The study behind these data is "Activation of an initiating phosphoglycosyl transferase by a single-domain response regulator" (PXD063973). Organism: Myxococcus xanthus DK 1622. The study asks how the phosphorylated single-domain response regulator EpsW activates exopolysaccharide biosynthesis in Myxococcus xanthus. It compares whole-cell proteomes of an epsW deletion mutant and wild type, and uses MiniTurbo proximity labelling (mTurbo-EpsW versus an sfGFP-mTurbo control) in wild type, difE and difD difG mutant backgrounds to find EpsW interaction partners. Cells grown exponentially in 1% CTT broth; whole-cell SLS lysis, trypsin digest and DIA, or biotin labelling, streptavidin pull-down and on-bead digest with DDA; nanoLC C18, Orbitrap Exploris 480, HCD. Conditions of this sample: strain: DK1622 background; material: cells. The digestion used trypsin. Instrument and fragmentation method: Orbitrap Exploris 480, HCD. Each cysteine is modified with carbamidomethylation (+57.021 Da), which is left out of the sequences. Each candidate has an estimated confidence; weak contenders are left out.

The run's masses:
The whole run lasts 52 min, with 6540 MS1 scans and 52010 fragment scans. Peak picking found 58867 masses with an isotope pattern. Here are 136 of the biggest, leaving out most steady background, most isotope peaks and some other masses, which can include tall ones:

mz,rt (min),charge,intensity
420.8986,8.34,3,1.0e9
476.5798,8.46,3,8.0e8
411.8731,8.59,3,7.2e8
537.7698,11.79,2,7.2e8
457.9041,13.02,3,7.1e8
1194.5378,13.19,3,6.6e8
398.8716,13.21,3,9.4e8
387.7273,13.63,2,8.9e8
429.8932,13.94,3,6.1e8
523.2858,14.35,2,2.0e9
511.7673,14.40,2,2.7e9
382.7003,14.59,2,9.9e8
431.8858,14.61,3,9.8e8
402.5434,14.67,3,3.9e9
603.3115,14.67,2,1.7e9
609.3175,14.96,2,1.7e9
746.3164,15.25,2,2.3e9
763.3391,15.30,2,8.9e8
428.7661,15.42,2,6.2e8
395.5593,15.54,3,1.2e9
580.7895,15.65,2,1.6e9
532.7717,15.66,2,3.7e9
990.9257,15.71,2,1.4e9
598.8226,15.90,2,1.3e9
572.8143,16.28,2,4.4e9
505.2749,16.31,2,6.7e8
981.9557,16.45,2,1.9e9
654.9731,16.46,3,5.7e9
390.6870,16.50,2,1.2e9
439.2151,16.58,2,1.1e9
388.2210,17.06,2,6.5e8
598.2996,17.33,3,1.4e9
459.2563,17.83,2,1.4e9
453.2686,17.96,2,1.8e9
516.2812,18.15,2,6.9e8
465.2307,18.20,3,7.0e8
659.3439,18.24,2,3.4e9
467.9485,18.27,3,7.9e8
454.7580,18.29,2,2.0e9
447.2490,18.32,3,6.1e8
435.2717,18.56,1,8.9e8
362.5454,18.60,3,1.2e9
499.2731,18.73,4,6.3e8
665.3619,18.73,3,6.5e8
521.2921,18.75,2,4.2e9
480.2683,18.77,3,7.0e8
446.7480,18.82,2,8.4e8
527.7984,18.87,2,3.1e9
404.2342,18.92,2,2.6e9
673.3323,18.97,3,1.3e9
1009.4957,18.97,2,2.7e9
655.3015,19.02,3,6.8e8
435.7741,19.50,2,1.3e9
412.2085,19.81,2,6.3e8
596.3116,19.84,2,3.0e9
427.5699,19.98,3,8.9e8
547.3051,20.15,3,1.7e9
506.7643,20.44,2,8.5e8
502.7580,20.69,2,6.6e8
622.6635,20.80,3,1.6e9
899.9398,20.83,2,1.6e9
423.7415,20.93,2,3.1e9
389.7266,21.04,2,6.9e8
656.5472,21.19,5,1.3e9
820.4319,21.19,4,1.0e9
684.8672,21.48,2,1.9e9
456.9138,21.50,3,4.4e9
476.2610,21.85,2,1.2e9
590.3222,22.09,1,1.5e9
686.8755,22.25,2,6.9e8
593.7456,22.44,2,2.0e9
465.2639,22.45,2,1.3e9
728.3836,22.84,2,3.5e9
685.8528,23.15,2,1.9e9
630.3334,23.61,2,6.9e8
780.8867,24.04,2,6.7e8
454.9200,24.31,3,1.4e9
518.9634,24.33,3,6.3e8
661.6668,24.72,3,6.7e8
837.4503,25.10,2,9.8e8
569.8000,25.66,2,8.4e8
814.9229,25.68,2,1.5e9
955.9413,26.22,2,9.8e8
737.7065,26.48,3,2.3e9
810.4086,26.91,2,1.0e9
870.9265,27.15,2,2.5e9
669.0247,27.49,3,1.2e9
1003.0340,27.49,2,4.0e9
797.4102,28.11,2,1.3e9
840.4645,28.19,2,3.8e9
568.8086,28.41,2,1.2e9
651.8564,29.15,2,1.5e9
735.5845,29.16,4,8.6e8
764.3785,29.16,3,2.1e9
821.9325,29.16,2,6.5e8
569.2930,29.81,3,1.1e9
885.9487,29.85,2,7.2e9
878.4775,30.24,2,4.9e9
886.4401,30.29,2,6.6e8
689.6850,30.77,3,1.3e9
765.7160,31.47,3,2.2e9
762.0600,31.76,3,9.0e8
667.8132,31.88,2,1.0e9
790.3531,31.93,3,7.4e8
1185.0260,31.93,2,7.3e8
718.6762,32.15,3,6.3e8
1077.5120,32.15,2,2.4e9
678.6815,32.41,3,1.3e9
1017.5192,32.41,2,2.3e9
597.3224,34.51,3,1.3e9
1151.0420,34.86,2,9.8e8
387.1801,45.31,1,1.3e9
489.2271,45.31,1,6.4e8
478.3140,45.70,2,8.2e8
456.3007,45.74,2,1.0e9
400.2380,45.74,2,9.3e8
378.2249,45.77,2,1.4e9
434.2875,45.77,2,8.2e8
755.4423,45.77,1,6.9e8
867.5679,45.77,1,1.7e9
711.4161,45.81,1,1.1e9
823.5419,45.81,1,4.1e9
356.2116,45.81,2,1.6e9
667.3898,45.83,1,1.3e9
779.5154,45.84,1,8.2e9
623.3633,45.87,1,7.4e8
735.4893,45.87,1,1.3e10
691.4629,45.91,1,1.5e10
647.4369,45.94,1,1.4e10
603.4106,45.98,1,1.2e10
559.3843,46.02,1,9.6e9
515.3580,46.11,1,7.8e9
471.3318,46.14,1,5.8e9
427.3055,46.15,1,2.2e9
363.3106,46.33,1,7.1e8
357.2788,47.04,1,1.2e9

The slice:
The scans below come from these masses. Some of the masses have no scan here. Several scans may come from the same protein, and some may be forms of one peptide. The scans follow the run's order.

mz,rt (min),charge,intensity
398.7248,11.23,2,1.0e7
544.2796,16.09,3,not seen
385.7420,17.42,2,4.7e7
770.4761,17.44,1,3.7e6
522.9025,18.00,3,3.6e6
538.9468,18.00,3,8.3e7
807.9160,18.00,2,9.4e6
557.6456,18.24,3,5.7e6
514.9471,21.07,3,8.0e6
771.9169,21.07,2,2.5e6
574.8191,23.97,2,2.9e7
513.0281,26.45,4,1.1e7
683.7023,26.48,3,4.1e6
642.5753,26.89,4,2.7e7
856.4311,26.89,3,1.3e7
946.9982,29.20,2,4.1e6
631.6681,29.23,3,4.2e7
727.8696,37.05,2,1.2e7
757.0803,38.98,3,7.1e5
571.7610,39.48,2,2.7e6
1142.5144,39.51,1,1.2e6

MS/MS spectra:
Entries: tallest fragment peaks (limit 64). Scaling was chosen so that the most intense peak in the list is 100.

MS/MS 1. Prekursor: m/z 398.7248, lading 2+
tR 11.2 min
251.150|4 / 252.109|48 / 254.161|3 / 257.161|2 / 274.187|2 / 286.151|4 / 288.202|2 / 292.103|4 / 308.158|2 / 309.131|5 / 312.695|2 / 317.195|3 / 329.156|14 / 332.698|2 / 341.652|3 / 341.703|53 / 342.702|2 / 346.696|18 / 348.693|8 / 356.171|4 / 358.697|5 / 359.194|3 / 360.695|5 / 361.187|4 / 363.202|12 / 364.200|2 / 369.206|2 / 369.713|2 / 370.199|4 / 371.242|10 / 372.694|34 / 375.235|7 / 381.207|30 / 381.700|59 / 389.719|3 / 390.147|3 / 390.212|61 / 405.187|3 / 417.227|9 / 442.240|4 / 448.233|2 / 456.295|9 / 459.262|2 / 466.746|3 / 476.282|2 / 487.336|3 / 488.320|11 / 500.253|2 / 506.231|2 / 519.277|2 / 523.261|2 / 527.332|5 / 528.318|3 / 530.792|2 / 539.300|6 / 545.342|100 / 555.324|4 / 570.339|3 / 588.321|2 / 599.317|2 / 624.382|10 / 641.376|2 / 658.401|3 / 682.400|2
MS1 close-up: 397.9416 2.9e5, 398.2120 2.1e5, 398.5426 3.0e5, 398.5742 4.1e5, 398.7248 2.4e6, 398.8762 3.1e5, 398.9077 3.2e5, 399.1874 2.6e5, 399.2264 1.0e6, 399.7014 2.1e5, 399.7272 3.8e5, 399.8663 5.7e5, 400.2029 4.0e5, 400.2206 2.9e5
Candidate sequences:
1. NHGLTVR | 95%
Fragment annotation:
ion	m/z
y2	274.187
y3	375.235
y4	488.320
y5	545.342
y6	682.400
y6++	341.703
b2	252.109
b3	309.131
b5	523.261
y2-NH3	257.161
y5-H2O	527.332
y5-NH3	528.318
y6-H2O++	332.698
b3-NH3	292.103
b4-NH3	405.187
prec-H2O++	389.719
prec-NH3++	390.212

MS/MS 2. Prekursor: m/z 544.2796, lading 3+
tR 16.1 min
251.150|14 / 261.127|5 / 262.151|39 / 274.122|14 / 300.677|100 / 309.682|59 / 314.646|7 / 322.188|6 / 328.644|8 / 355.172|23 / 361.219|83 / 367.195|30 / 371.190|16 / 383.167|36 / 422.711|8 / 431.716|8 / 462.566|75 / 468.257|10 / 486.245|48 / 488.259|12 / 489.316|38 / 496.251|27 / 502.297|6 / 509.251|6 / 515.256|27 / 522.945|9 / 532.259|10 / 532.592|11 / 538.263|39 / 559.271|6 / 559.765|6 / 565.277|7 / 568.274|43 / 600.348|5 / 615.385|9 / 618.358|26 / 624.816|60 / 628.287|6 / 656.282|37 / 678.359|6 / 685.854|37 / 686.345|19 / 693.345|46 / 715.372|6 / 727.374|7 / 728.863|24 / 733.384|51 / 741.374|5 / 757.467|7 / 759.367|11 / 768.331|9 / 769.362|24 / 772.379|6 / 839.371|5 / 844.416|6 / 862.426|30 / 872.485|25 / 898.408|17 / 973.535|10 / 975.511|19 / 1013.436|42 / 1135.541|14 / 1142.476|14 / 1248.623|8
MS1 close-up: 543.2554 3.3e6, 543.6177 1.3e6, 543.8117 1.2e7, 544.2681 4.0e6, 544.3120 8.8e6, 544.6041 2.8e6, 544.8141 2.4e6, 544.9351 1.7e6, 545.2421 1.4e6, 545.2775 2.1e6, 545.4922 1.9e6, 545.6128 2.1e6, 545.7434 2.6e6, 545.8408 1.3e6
Candidate sequences:
1. IM(ox)AENVELRPSEAR | 90%
Fragment annotation:
ion	m/z
y6	715.372
y12++	685.854
y13++	759.367
b2	261.127
b12++	693.345
b13++	728.863
y13-CH4SO++	727.374
prec-CH4SO+++	522.945
Probably mixed in: LTDAAIQQVK (2+), giving y4 502.297, y5 615.385, y8 872.485, y9 973.535

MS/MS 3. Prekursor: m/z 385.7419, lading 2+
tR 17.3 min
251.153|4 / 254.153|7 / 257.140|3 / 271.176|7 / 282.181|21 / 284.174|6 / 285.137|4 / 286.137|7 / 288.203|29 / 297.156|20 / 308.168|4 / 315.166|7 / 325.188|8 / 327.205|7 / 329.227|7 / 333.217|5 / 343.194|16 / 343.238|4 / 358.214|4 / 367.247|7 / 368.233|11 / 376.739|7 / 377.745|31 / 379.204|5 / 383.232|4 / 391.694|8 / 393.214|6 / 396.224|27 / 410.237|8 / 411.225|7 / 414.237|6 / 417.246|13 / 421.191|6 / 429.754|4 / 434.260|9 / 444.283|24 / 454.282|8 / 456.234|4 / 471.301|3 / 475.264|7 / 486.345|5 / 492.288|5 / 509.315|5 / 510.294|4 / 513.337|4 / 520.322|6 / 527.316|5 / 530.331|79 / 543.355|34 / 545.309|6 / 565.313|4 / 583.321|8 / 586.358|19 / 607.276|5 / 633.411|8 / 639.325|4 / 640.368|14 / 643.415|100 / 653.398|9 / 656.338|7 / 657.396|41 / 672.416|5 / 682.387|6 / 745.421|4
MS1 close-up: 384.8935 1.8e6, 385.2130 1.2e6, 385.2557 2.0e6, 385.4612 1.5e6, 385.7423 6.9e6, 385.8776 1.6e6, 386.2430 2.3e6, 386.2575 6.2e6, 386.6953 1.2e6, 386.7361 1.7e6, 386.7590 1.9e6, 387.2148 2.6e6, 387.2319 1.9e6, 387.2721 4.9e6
Candidate sequences:
1. INVTVKP | 98%
Fragment annotation:
ion	m/z
y3	343.238
y4	444.283
y5	543.355
y6	657.396
b3	327.205
b5	527.316
y6-NH3	640.368
b4-H2O	410.237
b4-NH3	411.225
b5-H2O	509.315
b5-NH3	510.294
prec-H2O++	376.739
NVT-H2O internal	297.156
NVT internal	315.166
NVTV internal	414.237

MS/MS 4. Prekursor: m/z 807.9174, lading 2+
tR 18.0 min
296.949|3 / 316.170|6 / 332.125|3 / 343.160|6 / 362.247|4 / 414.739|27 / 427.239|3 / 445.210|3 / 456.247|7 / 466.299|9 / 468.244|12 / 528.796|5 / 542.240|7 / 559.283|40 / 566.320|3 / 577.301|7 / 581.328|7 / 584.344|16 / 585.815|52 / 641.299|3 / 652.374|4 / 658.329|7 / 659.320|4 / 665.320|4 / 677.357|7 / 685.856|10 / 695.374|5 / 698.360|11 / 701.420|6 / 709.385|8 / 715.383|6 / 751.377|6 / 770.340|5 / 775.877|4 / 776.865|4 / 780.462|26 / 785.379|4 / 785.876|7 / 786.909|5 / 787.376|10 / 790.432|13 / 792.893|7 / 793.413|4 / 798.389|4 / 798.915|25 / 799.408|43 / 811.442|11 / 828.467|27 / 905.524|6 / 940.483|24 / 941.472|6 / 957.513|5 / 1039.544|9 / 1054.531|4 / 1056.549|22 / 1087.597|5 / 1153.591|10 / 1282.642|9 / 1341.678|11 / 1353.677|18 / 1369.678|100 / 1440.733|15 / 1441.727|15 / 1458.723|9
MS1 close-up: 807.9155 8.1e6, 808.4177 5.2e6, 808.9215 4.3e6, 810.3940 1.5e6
Relative to scan 2, the neutral mass is about 16.00 Da lighter. The peaks in common include that scan's y6 and y12++. Moved by the same mass, divided by the ion's charge: scan 2's y13++ to 751.377.
Candidate sequences:
1. IMAENVELRPSEAR | 99%
Fragment annotation:
ion	m/z
y5	559.283
y6	715.383
y7	828.467
y7++	414.739
y8	957.513
y9++	528.796
y10++	585.815
y12++	685.856
y13++	751.377
b3	316.170
b4	445.210
b6	658.329
b7	787.376
b9	1056.549
b10	1153.591
b10++	577.301
b12	1369.678
b13	1440.733
y6-NH3	698.360
y7-NH3	811.442
y8-NH3	940.483
y11-NH3	1282.642
y12-NH3	1353.677
b6-NH3	641.299
b7-NH3	770.340
b9-NH3	1039.544
a12	1341.678
prec-H2O++	798.915
prec-NH3++	799.408
MAE internal	332.125
ENV internal	343.160
NVEL internal	456.247
b13 isotope	1441.727

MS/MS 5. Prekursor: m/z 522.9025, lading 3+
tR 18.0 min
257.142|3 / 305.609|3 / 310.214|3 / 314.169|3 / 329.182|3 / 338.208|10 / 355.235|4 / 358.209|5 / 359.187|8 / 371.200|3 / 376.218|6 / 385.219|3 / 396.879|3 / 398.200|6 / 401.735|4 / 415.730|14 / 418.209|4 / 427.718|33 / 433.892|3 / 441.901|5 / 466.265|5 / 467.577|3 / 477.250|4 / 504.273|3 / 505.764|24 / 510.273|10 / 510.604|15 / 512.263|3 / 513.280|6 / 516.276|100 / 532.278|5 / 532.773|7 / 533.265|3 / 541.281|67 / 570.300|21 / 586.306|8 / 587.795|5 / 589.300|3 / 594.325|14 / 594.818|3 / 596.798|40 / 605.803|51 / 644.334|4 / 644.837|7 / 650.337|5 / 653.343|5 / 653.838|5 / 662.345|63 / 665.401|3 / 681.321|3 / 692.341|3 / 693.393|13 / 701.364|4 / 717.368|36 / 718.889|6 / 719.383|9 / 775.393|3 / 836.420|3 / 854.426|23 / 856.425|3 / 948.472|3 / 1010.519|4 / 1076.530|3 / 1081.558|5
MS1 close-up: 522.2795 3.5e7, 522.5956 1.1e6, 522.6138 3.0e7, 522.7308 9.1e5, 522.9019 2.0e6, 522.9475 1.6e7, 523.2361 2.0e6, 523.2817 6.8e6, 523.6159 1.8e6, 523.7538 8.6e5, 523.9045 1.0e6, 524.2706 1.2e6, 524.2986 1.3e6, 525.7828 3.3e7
Candidate sequences: no reliable match
A peptide near this m/z would explain some peaks: QLLEAGVHFGHQTK (3+), giving b3 355.235, y3 376.218, y4 513.280, y5 570.300, y6 717.368, y7 854.426, y9 1010.519, y10 1081.558

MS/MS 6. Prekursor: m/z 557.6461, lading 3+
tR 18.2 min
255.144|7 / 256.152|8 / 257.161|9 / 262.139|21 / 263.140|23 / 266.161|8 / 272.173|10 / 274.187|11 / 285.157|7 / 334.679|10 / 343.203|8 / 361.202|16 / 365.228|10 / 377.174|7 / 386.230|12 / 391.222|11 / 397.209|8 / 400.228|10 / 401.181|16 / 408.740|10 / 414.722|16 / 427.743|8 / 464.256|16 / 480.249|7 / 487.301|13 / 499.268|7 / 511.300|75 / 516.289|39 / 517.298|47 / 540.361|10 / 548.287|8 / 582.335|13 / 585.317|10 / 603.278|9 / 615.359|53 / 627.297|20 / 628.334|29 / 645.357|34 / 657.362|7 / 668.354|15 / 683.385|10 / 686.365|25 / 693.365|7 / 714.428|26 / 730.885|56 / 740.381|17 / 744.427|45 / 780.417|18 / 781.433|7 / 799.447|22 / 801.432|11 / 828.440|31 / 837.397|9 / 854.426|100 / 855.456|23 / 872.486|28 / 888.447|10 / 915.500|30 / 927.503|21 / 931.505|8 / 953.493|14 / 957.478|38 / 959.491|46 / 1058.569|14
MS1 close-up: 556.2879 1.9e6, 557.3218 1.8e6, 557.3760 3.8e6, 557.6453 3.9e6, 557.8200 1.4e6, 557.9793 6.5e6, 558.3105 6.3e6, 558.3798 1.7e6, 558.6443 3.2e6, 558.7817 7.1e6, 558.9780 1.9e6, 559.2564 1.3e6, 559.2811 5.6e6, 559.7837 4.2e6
Candidate sequences:
1. KHVGYTLQVQGVVDK | 99%
Fragment annotation:
ion	m/z
y2	262.139
y5	517.298
y6	645.357
y7	744.427
y8	872.486
b2	266.161
b3	365.228
b5	585.317
b6	686.365
b7	799.447
b7++	400.228
b8	927.503
b8++	464.256
y3-H2O	343.203
y6-NH3	628.334
y8-NH3	855.456
y8-H2O++	427.743
b6-H2O	668.354
b6-H2O++	334.679
b7-H2O	781.433
b7-H2O++	391.222
VQG internal	285.157

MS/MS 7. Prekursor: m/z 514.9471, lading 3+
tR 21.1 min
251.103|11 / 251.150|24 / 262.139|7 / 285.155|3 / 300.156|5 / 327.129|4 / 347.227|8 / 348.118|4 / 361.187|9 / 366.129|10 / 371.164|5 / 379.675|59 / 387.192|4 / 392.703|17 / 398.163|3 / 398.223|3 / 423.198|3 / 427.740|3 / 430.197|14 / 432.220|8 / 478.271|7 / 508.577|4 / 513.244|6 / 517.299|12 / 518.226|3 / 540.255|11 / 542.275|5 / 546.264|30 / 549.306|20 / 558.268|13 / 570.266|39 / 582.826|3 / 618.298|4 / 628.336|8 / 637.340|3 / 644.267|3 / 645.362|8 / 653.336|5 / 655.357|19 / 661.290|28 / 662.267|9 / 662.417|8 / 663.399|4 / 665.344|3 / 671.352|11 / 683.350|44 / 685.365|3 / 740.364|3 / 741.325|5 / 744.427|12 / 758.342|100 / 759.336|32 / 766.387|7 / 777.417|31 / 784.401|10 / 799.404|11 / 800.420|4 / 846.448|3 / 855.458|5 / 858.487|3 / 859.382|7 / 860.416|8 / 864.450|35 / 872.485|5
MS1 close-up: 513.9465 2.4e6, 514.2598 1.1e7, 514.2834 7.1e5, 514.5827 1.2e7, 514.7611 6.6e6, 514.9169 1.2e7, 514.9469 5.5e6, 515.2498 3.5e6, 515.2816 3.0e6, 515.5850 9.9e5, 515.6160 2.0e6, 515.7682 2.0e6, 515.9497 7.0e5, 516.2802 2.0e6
Relative to scan 6, the neutral mass is about 128.10 Da lighter. Shared peaks include that scan's y2, y5, y6, y7 and y8. Shifted by that mass: that scan's b6 to 558.268 (b5 here), b7 to 671.352 (b6 here), b8 to 799.404 (b7 here).
Candidate sequences:
1. HVGYTLQVQGVVDK | 90%
Fragment annotation:
ion	m/z
y2	262.139
y5	517.299
y6	645.362
y7	744.427
y8	872.485
b5	558.268
b6	671.352
b7	799.404
y6-NH3	628.336
y8-NH3	855.458
y8-H2O++	427.740
b5-H2O	540.255
b6-H2O	653.336
Probably mixed in: HLFDGITPDNAGER (3+), giving b2 251.150, y4 432.220, b4 513.244, y5 546.264, b5 570.266, y6 661.290, b6 683.350, y7 758.342, b7 784.401

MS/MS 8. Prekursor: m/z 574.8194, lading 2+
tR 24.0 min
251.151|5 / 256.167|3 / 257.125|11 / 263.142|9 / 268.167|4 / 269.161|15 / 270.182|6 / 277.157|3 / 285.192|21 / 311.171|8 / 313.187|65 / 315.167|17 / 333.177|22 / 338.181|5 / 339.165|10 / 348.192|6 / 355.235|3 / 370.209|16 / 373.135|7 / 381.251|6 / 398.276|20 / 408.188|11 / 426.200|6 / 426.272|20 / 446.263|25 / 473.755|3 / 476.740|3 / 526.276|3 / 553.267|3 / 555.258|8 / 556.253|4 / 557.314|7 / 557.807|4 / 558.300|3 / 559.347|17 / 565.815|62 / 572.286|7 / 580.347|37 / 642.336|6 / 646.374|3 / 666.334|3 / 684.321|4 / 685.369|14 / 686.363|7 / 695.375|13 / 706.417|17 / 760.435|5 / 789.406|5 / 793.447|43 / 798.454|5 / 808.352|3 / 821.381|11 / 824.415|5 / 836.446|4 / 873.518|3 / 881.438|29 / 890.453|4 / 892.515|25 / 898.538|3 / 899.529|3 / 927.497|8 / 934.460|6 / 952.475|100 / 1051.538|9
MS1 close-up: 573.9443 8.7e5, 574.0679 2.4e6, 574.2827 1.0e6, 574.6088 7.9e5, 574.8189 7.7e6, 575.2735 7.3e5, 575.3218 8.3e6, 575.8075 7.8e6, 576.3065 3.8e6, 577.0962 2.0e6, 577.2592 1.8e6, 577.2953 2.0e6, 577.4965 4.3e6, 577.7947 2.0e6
Candidate sequences:
1. QQVSFIIEGK | 99%
Fragment annotation:
ion	m/z
y3	333.177
y4	446.263
y5	559.347
y6	706.417
y7	793.447
y8	892.515
b2	257.125
y3-H2O	315.167
b3-H2O	338.181
b3-NH3	339.165
b4-NH3	426.200
b5-H2O	572.286
b6-H2O	685.369
b7-H2O	798.454
b8-H2O	927.497
prec-H2O++	565.815
SFI internal	348.192

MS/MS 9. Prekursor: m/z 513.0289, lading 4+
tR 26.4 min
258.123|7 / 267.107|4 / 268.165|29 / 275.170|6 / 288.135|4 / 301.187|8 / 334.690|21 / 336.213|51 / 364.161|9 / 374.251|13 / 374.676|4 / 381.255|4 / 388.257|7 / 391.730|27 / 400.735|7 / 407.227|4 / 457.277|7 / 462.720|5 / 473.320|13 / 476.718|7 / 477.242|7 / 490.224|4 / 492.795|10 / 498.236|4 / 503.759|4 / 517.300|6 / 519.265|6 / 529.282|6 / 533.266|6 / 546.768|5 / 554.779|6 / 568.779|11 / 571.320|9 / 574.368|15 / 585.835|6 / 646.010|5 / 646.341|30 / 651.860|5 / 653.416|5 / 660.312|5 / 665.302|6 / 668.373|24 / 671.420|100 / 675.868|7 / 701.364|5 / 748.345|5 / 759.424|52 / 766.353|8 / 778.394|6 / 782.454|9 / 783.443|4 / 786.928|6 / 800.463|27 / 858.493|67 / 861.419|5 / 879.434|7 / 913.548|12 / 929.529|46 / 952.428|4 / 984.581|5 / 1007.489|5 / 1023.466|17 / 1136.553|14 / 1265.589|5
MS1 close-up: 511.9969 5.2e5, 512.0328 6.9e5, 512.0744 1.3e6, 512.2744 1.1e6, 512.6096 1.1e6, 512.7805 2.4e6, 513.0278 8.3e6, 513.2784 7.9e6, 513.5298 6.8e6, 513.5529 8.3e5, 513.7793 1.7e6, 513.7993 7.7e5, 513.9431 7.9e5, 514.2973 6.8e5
Candidate sequences:
1. LPEHPGFTWAIEPTVAKR | 99%
Fragment annotation:
ion	m/z
y3	374.251
y4	473.320
y5	574.368
y6	671.420
y6++	336.213
y7	800.463
y7++	400.735
y8	913.548
y8++	457.277
y9	984.581
y9++	492.795
y10++	585.835
y14++	786.928
y17+++	646.010
b4	477.242
b7	778.394
b8	879.434
b9++	533.266
b10	1136.553
b10++	568.779
y6-H2O	653.416
y7-H2O	782.454
y7-NH3	783.443
y7-H2O++	391.730
b8-H2O	861.419
WA internal	258.123
EH internal	267.107
TW internal	288.135
PEH internal	364.161
PGFTWA internal	660.312
PEHPGF internal	665.302

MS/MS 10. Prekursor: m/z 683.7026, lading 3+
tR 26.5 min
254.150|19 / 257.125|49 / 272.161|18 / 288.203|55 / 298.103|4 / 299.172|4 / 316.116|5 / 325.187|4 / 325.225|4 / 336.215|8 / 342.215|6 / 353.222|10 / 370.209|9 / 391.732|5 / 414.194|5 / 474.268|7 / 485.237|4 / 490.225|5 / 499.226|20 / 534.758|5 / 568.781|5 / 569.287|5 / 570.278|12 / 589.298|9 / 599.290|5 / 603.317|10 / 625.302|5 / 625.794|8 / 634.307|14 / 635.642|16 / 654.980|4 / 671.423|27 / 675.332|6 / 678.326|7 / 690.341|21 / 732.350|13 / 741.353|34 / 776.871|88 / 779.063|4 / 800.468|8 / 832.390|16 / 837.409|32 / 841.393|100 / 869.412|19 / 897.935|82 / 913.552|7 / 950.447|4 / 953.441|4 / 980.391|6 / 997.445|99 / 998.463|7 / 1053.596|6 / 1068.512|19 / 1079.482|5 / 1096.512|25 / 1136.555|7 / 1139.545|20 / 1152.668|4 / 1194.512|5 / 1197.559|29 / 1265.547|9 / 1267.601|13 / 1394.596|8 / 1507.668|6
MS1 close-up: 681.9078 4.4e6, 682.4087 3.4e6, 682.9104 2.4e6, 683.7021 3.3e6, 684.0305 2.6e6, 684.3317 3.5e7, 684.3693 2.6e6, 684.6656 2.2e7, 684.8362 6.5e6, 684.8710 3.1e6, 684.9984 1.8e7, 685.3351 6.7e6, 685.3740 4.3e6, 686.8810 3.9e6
Same neutral mass as scan 9, at another charge and at about the same time. Recurring here: that scan's b10, b10++, y6, y6++, y7 and y8.
Candidate sequences:
1. LPEHPGFTWAIEPTVAKR | 60%
Fragment annotation:
ion	m/z
y6	671.423
y6++	336.215
y7	800.468
y8	913.552
b10	1136.555
b10++	568.781
y7-H2O++	391.732
y10-H2O	1152.668
b10++ isotope	569.287
Probably mixed in: AGQLEADVQAAQHEAEDLR (3+), giving b3 257.125, y2 288.203, b4 370.209, y6 732.350, y7 869.412, y9 1068.512, y10 1139.545, y11 1267.601

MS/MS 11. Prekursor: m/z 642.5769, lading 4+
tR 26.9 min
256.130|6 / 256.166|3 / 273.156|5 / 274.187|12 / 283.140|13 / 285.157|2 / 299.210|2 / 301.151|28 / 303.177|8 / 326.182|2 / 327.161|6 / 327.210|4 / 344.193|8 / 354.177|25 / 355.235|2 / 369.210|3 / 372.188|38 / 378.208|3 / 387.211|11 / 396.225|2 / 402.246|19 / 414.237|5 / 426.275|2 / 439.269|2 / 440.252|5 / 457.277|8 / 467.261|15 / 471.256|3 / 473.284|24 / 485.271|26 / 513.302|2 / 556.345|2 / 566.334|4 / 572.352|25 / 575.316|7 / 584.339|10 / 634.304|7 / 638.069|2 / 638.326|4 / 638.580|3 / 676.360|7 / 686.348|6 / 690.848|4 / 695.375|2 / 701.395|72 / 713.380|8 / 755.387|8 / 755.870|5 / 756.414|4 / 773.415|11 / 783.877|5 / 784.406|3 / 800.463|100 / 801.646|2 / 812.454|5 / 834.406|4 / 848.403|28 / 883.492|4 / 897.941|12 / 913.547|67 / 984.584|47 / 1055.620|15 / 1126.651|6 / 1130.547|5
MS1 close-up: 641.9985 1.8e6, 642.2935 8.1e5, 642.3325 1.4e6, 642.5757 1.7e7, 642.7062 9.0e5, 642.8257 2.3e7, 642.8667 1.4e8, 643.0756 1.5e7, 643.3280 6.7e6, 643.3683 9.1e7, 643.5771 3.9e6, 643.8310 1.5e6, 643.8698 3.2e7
Candidate sequences:
1. AVSRDEMELVHIEGEVPTSVDVR | 90%
Fragment annotation:
ion	m/z
y2	274.187
y5	575.316
y6	676.360
y7	773.415
y7++	387.211
b10	1130.547
b11++	634.304
b12++	690.848
b14++	783.877
b15++	848.403
b16++	897.941
y3-NH3	372.188
y4-NH3	471.256
y7-H2O++	378.208
prec-H2O++++	638.069
prec-NH3++++	638.326
prec-NH3++++ isotope	638.580
Probably mixed in: SAAAALVEVAVQR (2+), giving b4 301.151, y2 303.177, y3 402.246, y4 473.284, b6 485.271, y5 572.352, b7 584.339, y6 701.395, b8 713.380, y7 800.463, b9 812.454, b10 883.492, y8 913.547, y9 984.584, y10 1055.620, y11 1126.651

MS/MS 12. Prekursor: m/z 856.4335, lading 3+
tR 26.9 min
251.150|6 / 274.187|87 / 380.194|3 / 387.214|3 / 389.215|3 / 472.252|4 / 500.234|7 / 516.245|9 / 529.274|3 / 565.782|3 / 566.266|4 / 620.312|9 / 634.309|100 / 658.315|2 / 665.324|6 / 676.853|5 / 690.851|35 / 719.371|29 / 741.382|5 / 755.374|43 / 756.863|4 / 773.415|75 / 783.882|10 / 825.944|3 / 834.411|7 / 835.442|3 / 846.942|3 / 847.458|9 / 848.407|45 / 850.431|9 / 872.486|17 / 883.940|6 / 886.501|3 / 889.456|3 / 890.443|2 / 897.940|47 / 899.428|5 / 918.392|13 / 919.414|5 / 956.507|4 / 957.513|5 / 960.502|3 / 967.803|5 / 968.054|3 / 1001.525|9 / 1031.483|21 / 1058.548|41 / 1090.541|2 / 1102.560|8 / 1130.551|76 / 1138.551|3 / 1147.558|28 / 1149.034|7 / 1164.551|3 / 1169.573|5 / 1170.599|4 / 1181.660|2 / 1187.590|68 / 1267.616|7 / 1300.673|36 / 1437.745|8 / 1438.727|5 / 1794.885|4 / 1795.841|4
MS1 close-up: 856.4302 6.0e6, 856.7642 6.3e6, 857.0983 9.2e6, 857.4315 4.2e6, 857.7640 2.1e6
The same neutral mass as scan 11, in a different charge state and at about the same time. The peaks in common include that scan's b11++, b12++, b14++, b15++, b16++, y2, y7 and y7++.
Candidate sequences:
1. AVSRDEMELVHIEGEVPTSVDVR | 99%
Fragment annotation:
ion	m/z
y2	274.187
y3	389.215
y7	773.415
y7++	387.214
y8	872.486
y9	1001.525
y10	1058.548
y11	1187.590
y12	1300.673
y13	1437.745
y13++	719.371
b5	529.274
b6	658.315
b8	918.392
b9	1031.483
b9++	516.245
b10	1130.551
b10++	565.782
b11	1267.616
b11++	634.309
b12++	690.851
b13++	755.374
b14++	783.882
b15++	848.407
b16	1794.885
b16++	897.940
b21++	1147.558
y11-H2O	1169.573
b21-H2O++	1138.551
a10	1102.560
prec-H2O+++	850.431
HI internal	251.150
HIE internal	380.194
PTSVD internal	500.234

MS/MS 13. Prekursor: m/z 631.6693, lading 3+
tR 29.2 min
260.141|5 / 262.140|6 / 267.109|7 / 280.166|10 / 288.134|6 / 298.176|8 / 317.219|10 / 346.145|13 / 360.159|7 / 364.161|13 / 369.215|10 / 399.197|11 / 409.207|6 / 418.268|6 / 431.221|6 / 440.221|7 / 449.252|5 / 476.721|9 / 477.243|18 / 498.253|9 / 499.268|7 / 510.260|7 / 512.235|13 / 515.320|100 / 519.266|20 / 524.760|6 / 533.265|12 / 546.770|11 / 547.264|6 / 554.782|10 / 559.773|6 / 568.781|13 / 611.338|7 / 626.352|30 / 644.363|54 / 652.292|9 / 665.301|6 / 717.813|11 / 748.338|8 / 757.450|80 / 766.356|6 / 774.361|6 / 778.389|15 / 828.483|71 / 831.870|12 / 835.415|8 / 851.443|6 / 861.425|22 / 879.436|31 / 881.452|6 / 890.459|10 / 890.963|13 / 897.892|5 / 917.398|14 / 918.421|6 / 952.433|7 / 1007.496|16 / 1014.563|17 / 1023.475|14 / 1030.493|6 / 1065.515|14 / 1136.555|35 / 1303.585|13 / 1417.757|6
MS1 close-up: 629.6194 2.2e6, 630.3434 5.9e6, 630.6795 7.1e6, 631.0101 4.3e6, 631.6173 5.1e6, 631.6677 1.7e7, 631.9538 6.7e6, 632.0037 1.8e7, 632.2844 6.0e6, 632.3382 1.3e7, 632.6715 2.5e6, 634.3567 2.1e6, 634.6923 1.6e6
Against scan 9, the neutral mass is about 156.10 Da lighter. The peaks in common include scan 9's b4, b7, b8, b9++, b10 and b10++. Shifted by that mass: scan 9's y4 to 317.219 (y3 here), y5 to 418.268 (y4 here), y6 to 515.320 (y5 here), y7 to 644.363 (y6 here), y8 to 757.450 (y7 here).
Candidate sequences:
1. LPEHPGFTWAIEPTVAK | 99%
Fragment annotation:
ion	m/z
y3	317.219
y4	418.268
y5	515.320
y6	644.363
y7	757.450
y8	828.483
y9	1014.563
y16++	890.459
b4	477.243
b7	778.389
b8	879.436
b8++	440.221
b9	1065.515
b9++	533.265
b10	1136.555
b10++	568.781
y6-H2O	626.352
y9-NH3++	499.268
y16-H2O++	881.452
b8-H2O	861.425
b8-H2O++	431.221
b10-H2O++	559.773
a4	449.252
a8	851.443
TW-CO internal	260.141
EH internal	267.109
PTV-H2O internal	280.166
TW internal	288.134
PTV internal	298.176
PEH internal	364.161
PTVA internal	369.215
PEHPGF internal	665.301
y16++ isotope	890.963
Probably mixed in: VMDLMGDTLCCVVHDK (3+), giving y2 262.140, b3 346.145, y3 399.197, y7 917.398, y11 1303.585

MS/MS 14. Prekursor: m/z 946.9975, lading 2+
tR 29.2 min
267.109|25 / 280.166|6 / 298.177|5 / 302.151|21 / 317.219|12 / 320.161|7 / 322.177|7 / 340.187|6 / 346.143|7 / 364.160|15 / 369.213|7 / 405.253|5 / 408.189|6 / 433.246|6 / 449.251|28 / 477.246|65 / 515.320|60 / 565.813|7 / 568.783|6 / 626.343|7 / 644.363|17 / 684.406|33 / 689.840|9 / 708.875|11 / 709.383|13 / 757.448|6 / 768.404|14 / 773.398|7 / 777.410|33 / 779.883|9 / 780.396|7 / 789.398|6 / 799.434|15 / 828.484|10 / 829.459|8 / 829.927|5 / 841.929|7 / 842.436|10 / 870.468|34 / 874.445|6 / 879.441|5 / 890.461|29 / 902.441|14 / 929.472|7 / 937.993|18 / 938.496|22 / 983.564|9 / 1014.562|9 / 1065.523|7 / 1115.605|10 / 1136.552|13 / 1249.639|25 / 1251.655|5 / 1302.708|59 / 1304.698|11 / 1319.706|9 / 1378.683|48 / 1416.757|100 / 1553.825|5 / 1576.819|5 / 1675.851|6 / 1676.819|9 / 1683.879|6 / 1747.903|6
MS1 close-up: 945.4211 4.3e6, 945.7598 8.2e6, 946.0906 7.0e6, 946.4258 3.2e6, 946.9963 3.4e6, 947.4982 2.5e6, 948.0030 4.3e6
Same neutral mass as scan 13, in a different charge state and at about the same time. Shared peaks include scan 13's b10++, y3, y5, y6, y7, y8, y9 and y16++.
Candidate sequences:
1. LPEHPGFTWAIEPTVAK | 99%
Fragment annotation:
ion	m/z
y3	317.219
y5	515.320
y6	644.363
y7	757.448
y8	828.484
y9	1014.562
y10	1115.605
y12	1319.706
y13	1416.757
y13++	708.875
y14	1553.825
y14++	777.410
y15++	841.929
y16++	890.461
b3	340.187
b4	477.246
b8	879.441
b9	1065.523
b10	1136.552
b10++	568.783
b11	1249.639
b12	1378.683
b12++	689.840
b15	1675.851
y14-H2O++	768.404
b3-H2O	322.177
b14-H2O++	779.883
a4	449.251
prec-H2O++	937.993
prec-NH3++	938.496
EH internal	267.109
PTV-H2O internal	280.166
PTV internal	298.177
PGF internal	302.151
PEH internal	364.160
PTVA internal	369.213
y13++ isotope	709.383
y15++ isotope	842.436

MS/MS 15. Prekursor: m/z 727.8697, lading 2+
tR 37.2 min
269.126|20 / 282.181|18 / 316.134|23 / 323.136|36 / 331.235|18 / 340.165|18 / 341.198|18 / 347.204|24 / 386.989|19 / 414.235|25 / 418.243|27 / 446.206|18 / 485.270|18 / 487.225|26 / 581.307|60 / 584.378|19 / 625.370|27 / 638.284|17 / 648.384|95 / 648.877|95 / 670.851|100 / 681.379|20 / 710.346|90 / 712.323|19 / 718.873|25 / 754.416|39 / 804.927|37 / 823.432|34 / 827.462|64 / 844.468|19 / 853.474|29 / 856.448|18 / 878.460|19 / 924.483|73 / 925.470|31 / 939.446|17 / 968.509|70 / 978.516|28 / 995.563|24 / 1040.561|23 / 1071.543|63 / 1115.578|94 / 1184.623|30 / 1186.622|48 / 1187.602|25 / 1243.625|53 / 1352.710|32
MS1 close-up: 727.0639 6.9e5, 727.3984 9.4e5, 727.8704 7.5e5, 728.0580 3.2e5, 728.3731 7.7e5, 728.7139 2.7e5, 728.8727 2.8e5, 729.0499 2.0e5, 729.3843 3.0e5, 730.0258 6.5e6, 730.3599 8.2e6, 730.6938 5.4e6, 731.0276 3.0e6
Candidate sequences:
1. NPGAFDVEFFLAK | 99%
Fragment annotation:
ion	m/z
y3	331.235
y5	625.370
y6	754.416
y7	853.474
y8	968.509
y9	1115.578
y10	1186.622
y11	1243.625
y12++	670.851
b3	269.126
b4	340.165
b5	487.225
y7-H2O++	418.243
b4-NH3	323.136
prec-H2O++	718.873
Probably mixed in: LAQTALTQPALFTLEYATAR (3+), giving y3 347.204, b4 414.235, b5 485.270, y5 581.307, y6 710.346, y7 823.432, b8 827.462, y8 924.483, y9 1071.543

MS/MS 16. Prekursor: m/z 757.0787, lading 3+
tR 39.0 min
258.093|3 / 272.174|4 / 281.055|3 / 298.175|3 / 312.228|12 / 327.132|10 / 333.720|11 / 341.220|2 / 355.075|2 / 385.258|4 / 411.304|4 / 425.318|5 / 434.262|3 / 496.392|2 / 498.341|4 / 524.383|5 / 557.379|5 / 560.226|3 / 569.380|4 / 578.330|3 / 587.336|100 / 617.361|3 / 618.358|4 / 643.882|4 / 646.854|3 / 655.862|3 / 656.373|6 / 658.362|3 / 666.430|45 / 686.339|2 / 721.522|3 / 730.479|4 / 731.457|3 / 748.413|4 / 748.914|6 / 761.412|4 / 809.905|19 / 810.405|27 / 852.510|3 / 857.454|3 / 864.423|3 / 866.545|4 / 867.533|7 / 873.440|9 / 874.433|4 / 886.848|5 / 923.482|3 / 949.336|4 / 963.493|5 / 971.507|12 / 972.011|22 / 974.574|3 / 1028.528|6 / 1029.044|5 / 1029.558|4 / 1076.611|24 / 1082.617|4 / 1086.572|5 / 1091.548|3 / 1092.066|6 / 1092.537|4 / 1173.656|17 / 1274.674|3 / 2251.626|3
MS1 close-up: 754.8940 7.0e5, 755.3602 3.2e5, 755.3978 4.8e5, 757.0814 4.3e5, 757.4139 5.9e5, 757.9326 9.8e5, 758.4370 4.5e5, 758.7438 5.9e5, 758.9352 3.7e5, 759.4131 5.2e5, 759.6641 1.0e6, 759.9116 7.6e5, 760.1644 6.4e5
Candidate sequences:
1. VLVVLPCYNESESLPALLPR | 99%
Fragment annotation:
ion	m/z
y2	272.174
y3	385.258
y4	498.341
y5	569.380
y6	666.430
y6++	333.720
y8	866.545
y10	1082.617
y15++	873.440
y18++	1029.044
b3	312.228
b4	411.304
b5	524.383
y15-H2O++	864.423
a5	496.392
SLP internal	298.175

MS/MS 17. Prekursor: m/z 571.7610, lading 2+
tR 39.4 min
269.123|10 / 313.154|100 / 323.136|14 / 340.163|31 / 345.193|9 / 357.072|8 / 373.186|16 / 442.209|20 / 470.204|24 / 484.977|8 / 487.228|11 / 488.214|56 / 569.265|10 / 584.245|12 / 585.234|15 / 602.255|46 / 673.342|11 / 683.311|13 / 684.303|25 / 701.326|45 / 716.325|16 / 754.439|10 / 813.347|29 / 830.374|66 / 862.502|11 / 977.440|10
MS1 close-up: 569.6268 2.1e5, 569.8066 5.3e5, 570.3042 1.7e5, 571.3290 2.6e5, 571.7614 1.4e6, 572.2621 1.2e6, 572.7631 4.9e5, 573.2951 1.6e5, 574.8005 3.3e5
Against scan 15, the neutral mass is about 312.22 Da lighter. The peaks in common include scan 15's b3, b4 and b5. Moved by the same mass: scan 15's y5 to 313.154 (y2 here).
Candidate sequences:
1. NPGAFDVEFF | 99%
Fragment annotation:
ion	m/z
y2	313.154
b3	269.123
b4	340.163
b5	487.228
b6	602.255
b7	701.326
b8	830.374
b9	977.440
b4-NH3	323.136
b5-NH3	470.204
b6-H2O	584.245
b6-NH3	585.234
b7-H2O	683.311
b7-NH3	684.303
b8-NH3	813.347
PGAF internal	373.186
PGAFD internal	488.214

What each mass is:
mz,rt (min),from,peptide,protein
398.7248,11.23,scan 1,NHGLTVR,Uncharacterized protein (Q1D4N7)
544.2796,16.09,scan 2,IM(ox)AENVELRPSEAR,Uncharacterized protein (Q1D4N7)
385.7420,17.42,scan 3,INVTVKP,Uncharacterized protein (Q1D4N7)
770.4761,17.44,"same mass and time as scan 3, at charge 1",INVTVKP,Uncharacterized protein (Q1D4N7)
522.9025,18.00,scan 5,unassigned,-
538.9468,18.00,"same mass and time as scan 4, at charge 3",IMAENVELRPSEAR,Uncharacterized protein (Q1D4N7)
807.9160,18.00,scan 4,IMAENVELRPSEAR,Uncharacterized protein (Q1D4N7)
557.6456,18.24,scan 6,KHVGYTLQVQGVVDK,Uncharacterized protein (Q1D4N7)
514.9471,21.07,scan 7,HVGYTLQVQGVVDK,Uncharacterized protein (Q1D4N7)
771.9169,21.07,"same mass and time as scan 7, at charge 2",HVGYTLQVQGVVDK,Uncharacterized protein (Q1D4N7)
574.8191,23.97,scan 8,QQVSFIIEGK,Uncharacterized protein (Q1D4N7)
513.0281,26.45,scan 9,LPEHPGFTWAIEPTVAKR,Uncharacterized protein (Q1D4N7)
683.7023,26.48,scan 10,LPEHPGFTWAIEPTVAKR (uncertain),"Uncharacterized protein (Q1D4N7), if the peptide is right"
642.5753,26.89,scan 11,AVSRDEMELVHIEGEVPTSVDVR,Uncharacterized protein (Q1D4N7)
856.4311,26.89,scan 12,AVSRDEMELVHIEGEVPTSVDVR,Uncharacterized protein (Q1D4N7)
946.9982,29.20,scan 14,LPEHPGFTWAIEPTVAK,Uncharacterized protein (Q1D4N7)
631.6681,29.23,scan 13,LPEHPGFTWAIEPTVAK,Uncharacterized protein (Q1D4N7)
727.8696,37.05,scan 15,NPGAFDVEFFLAK,Uncharacterized protein (Q1D4N7)
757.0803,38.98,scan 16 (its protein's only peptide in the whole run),VLVVLPCYNESESLPALLPR,"Glycosyl transferase, group 2 family protein (Q1D3I8) (rests on one peptide)"
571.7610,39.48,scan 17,NPGAFDVEFF,Uncharacterized protein (Q1D4N7)
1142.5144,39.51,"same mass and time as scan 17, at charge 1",NPGAFDVEFF,Uncharacterized protein (Q1D4N7)

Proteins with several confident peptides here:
- Scans 1, 2, 3, 4, 6, 7, 8, 9, 11, 12, 13, 14, 15 and 17: 11 peptides of Uncharacterized protein (MXAN_4211, Q1D4N7). These scans cover residues 300-309, 317-331, 339-375, 377-401, 428-440 and 453-459 of its 459 residues. Scan 10 may belong here too.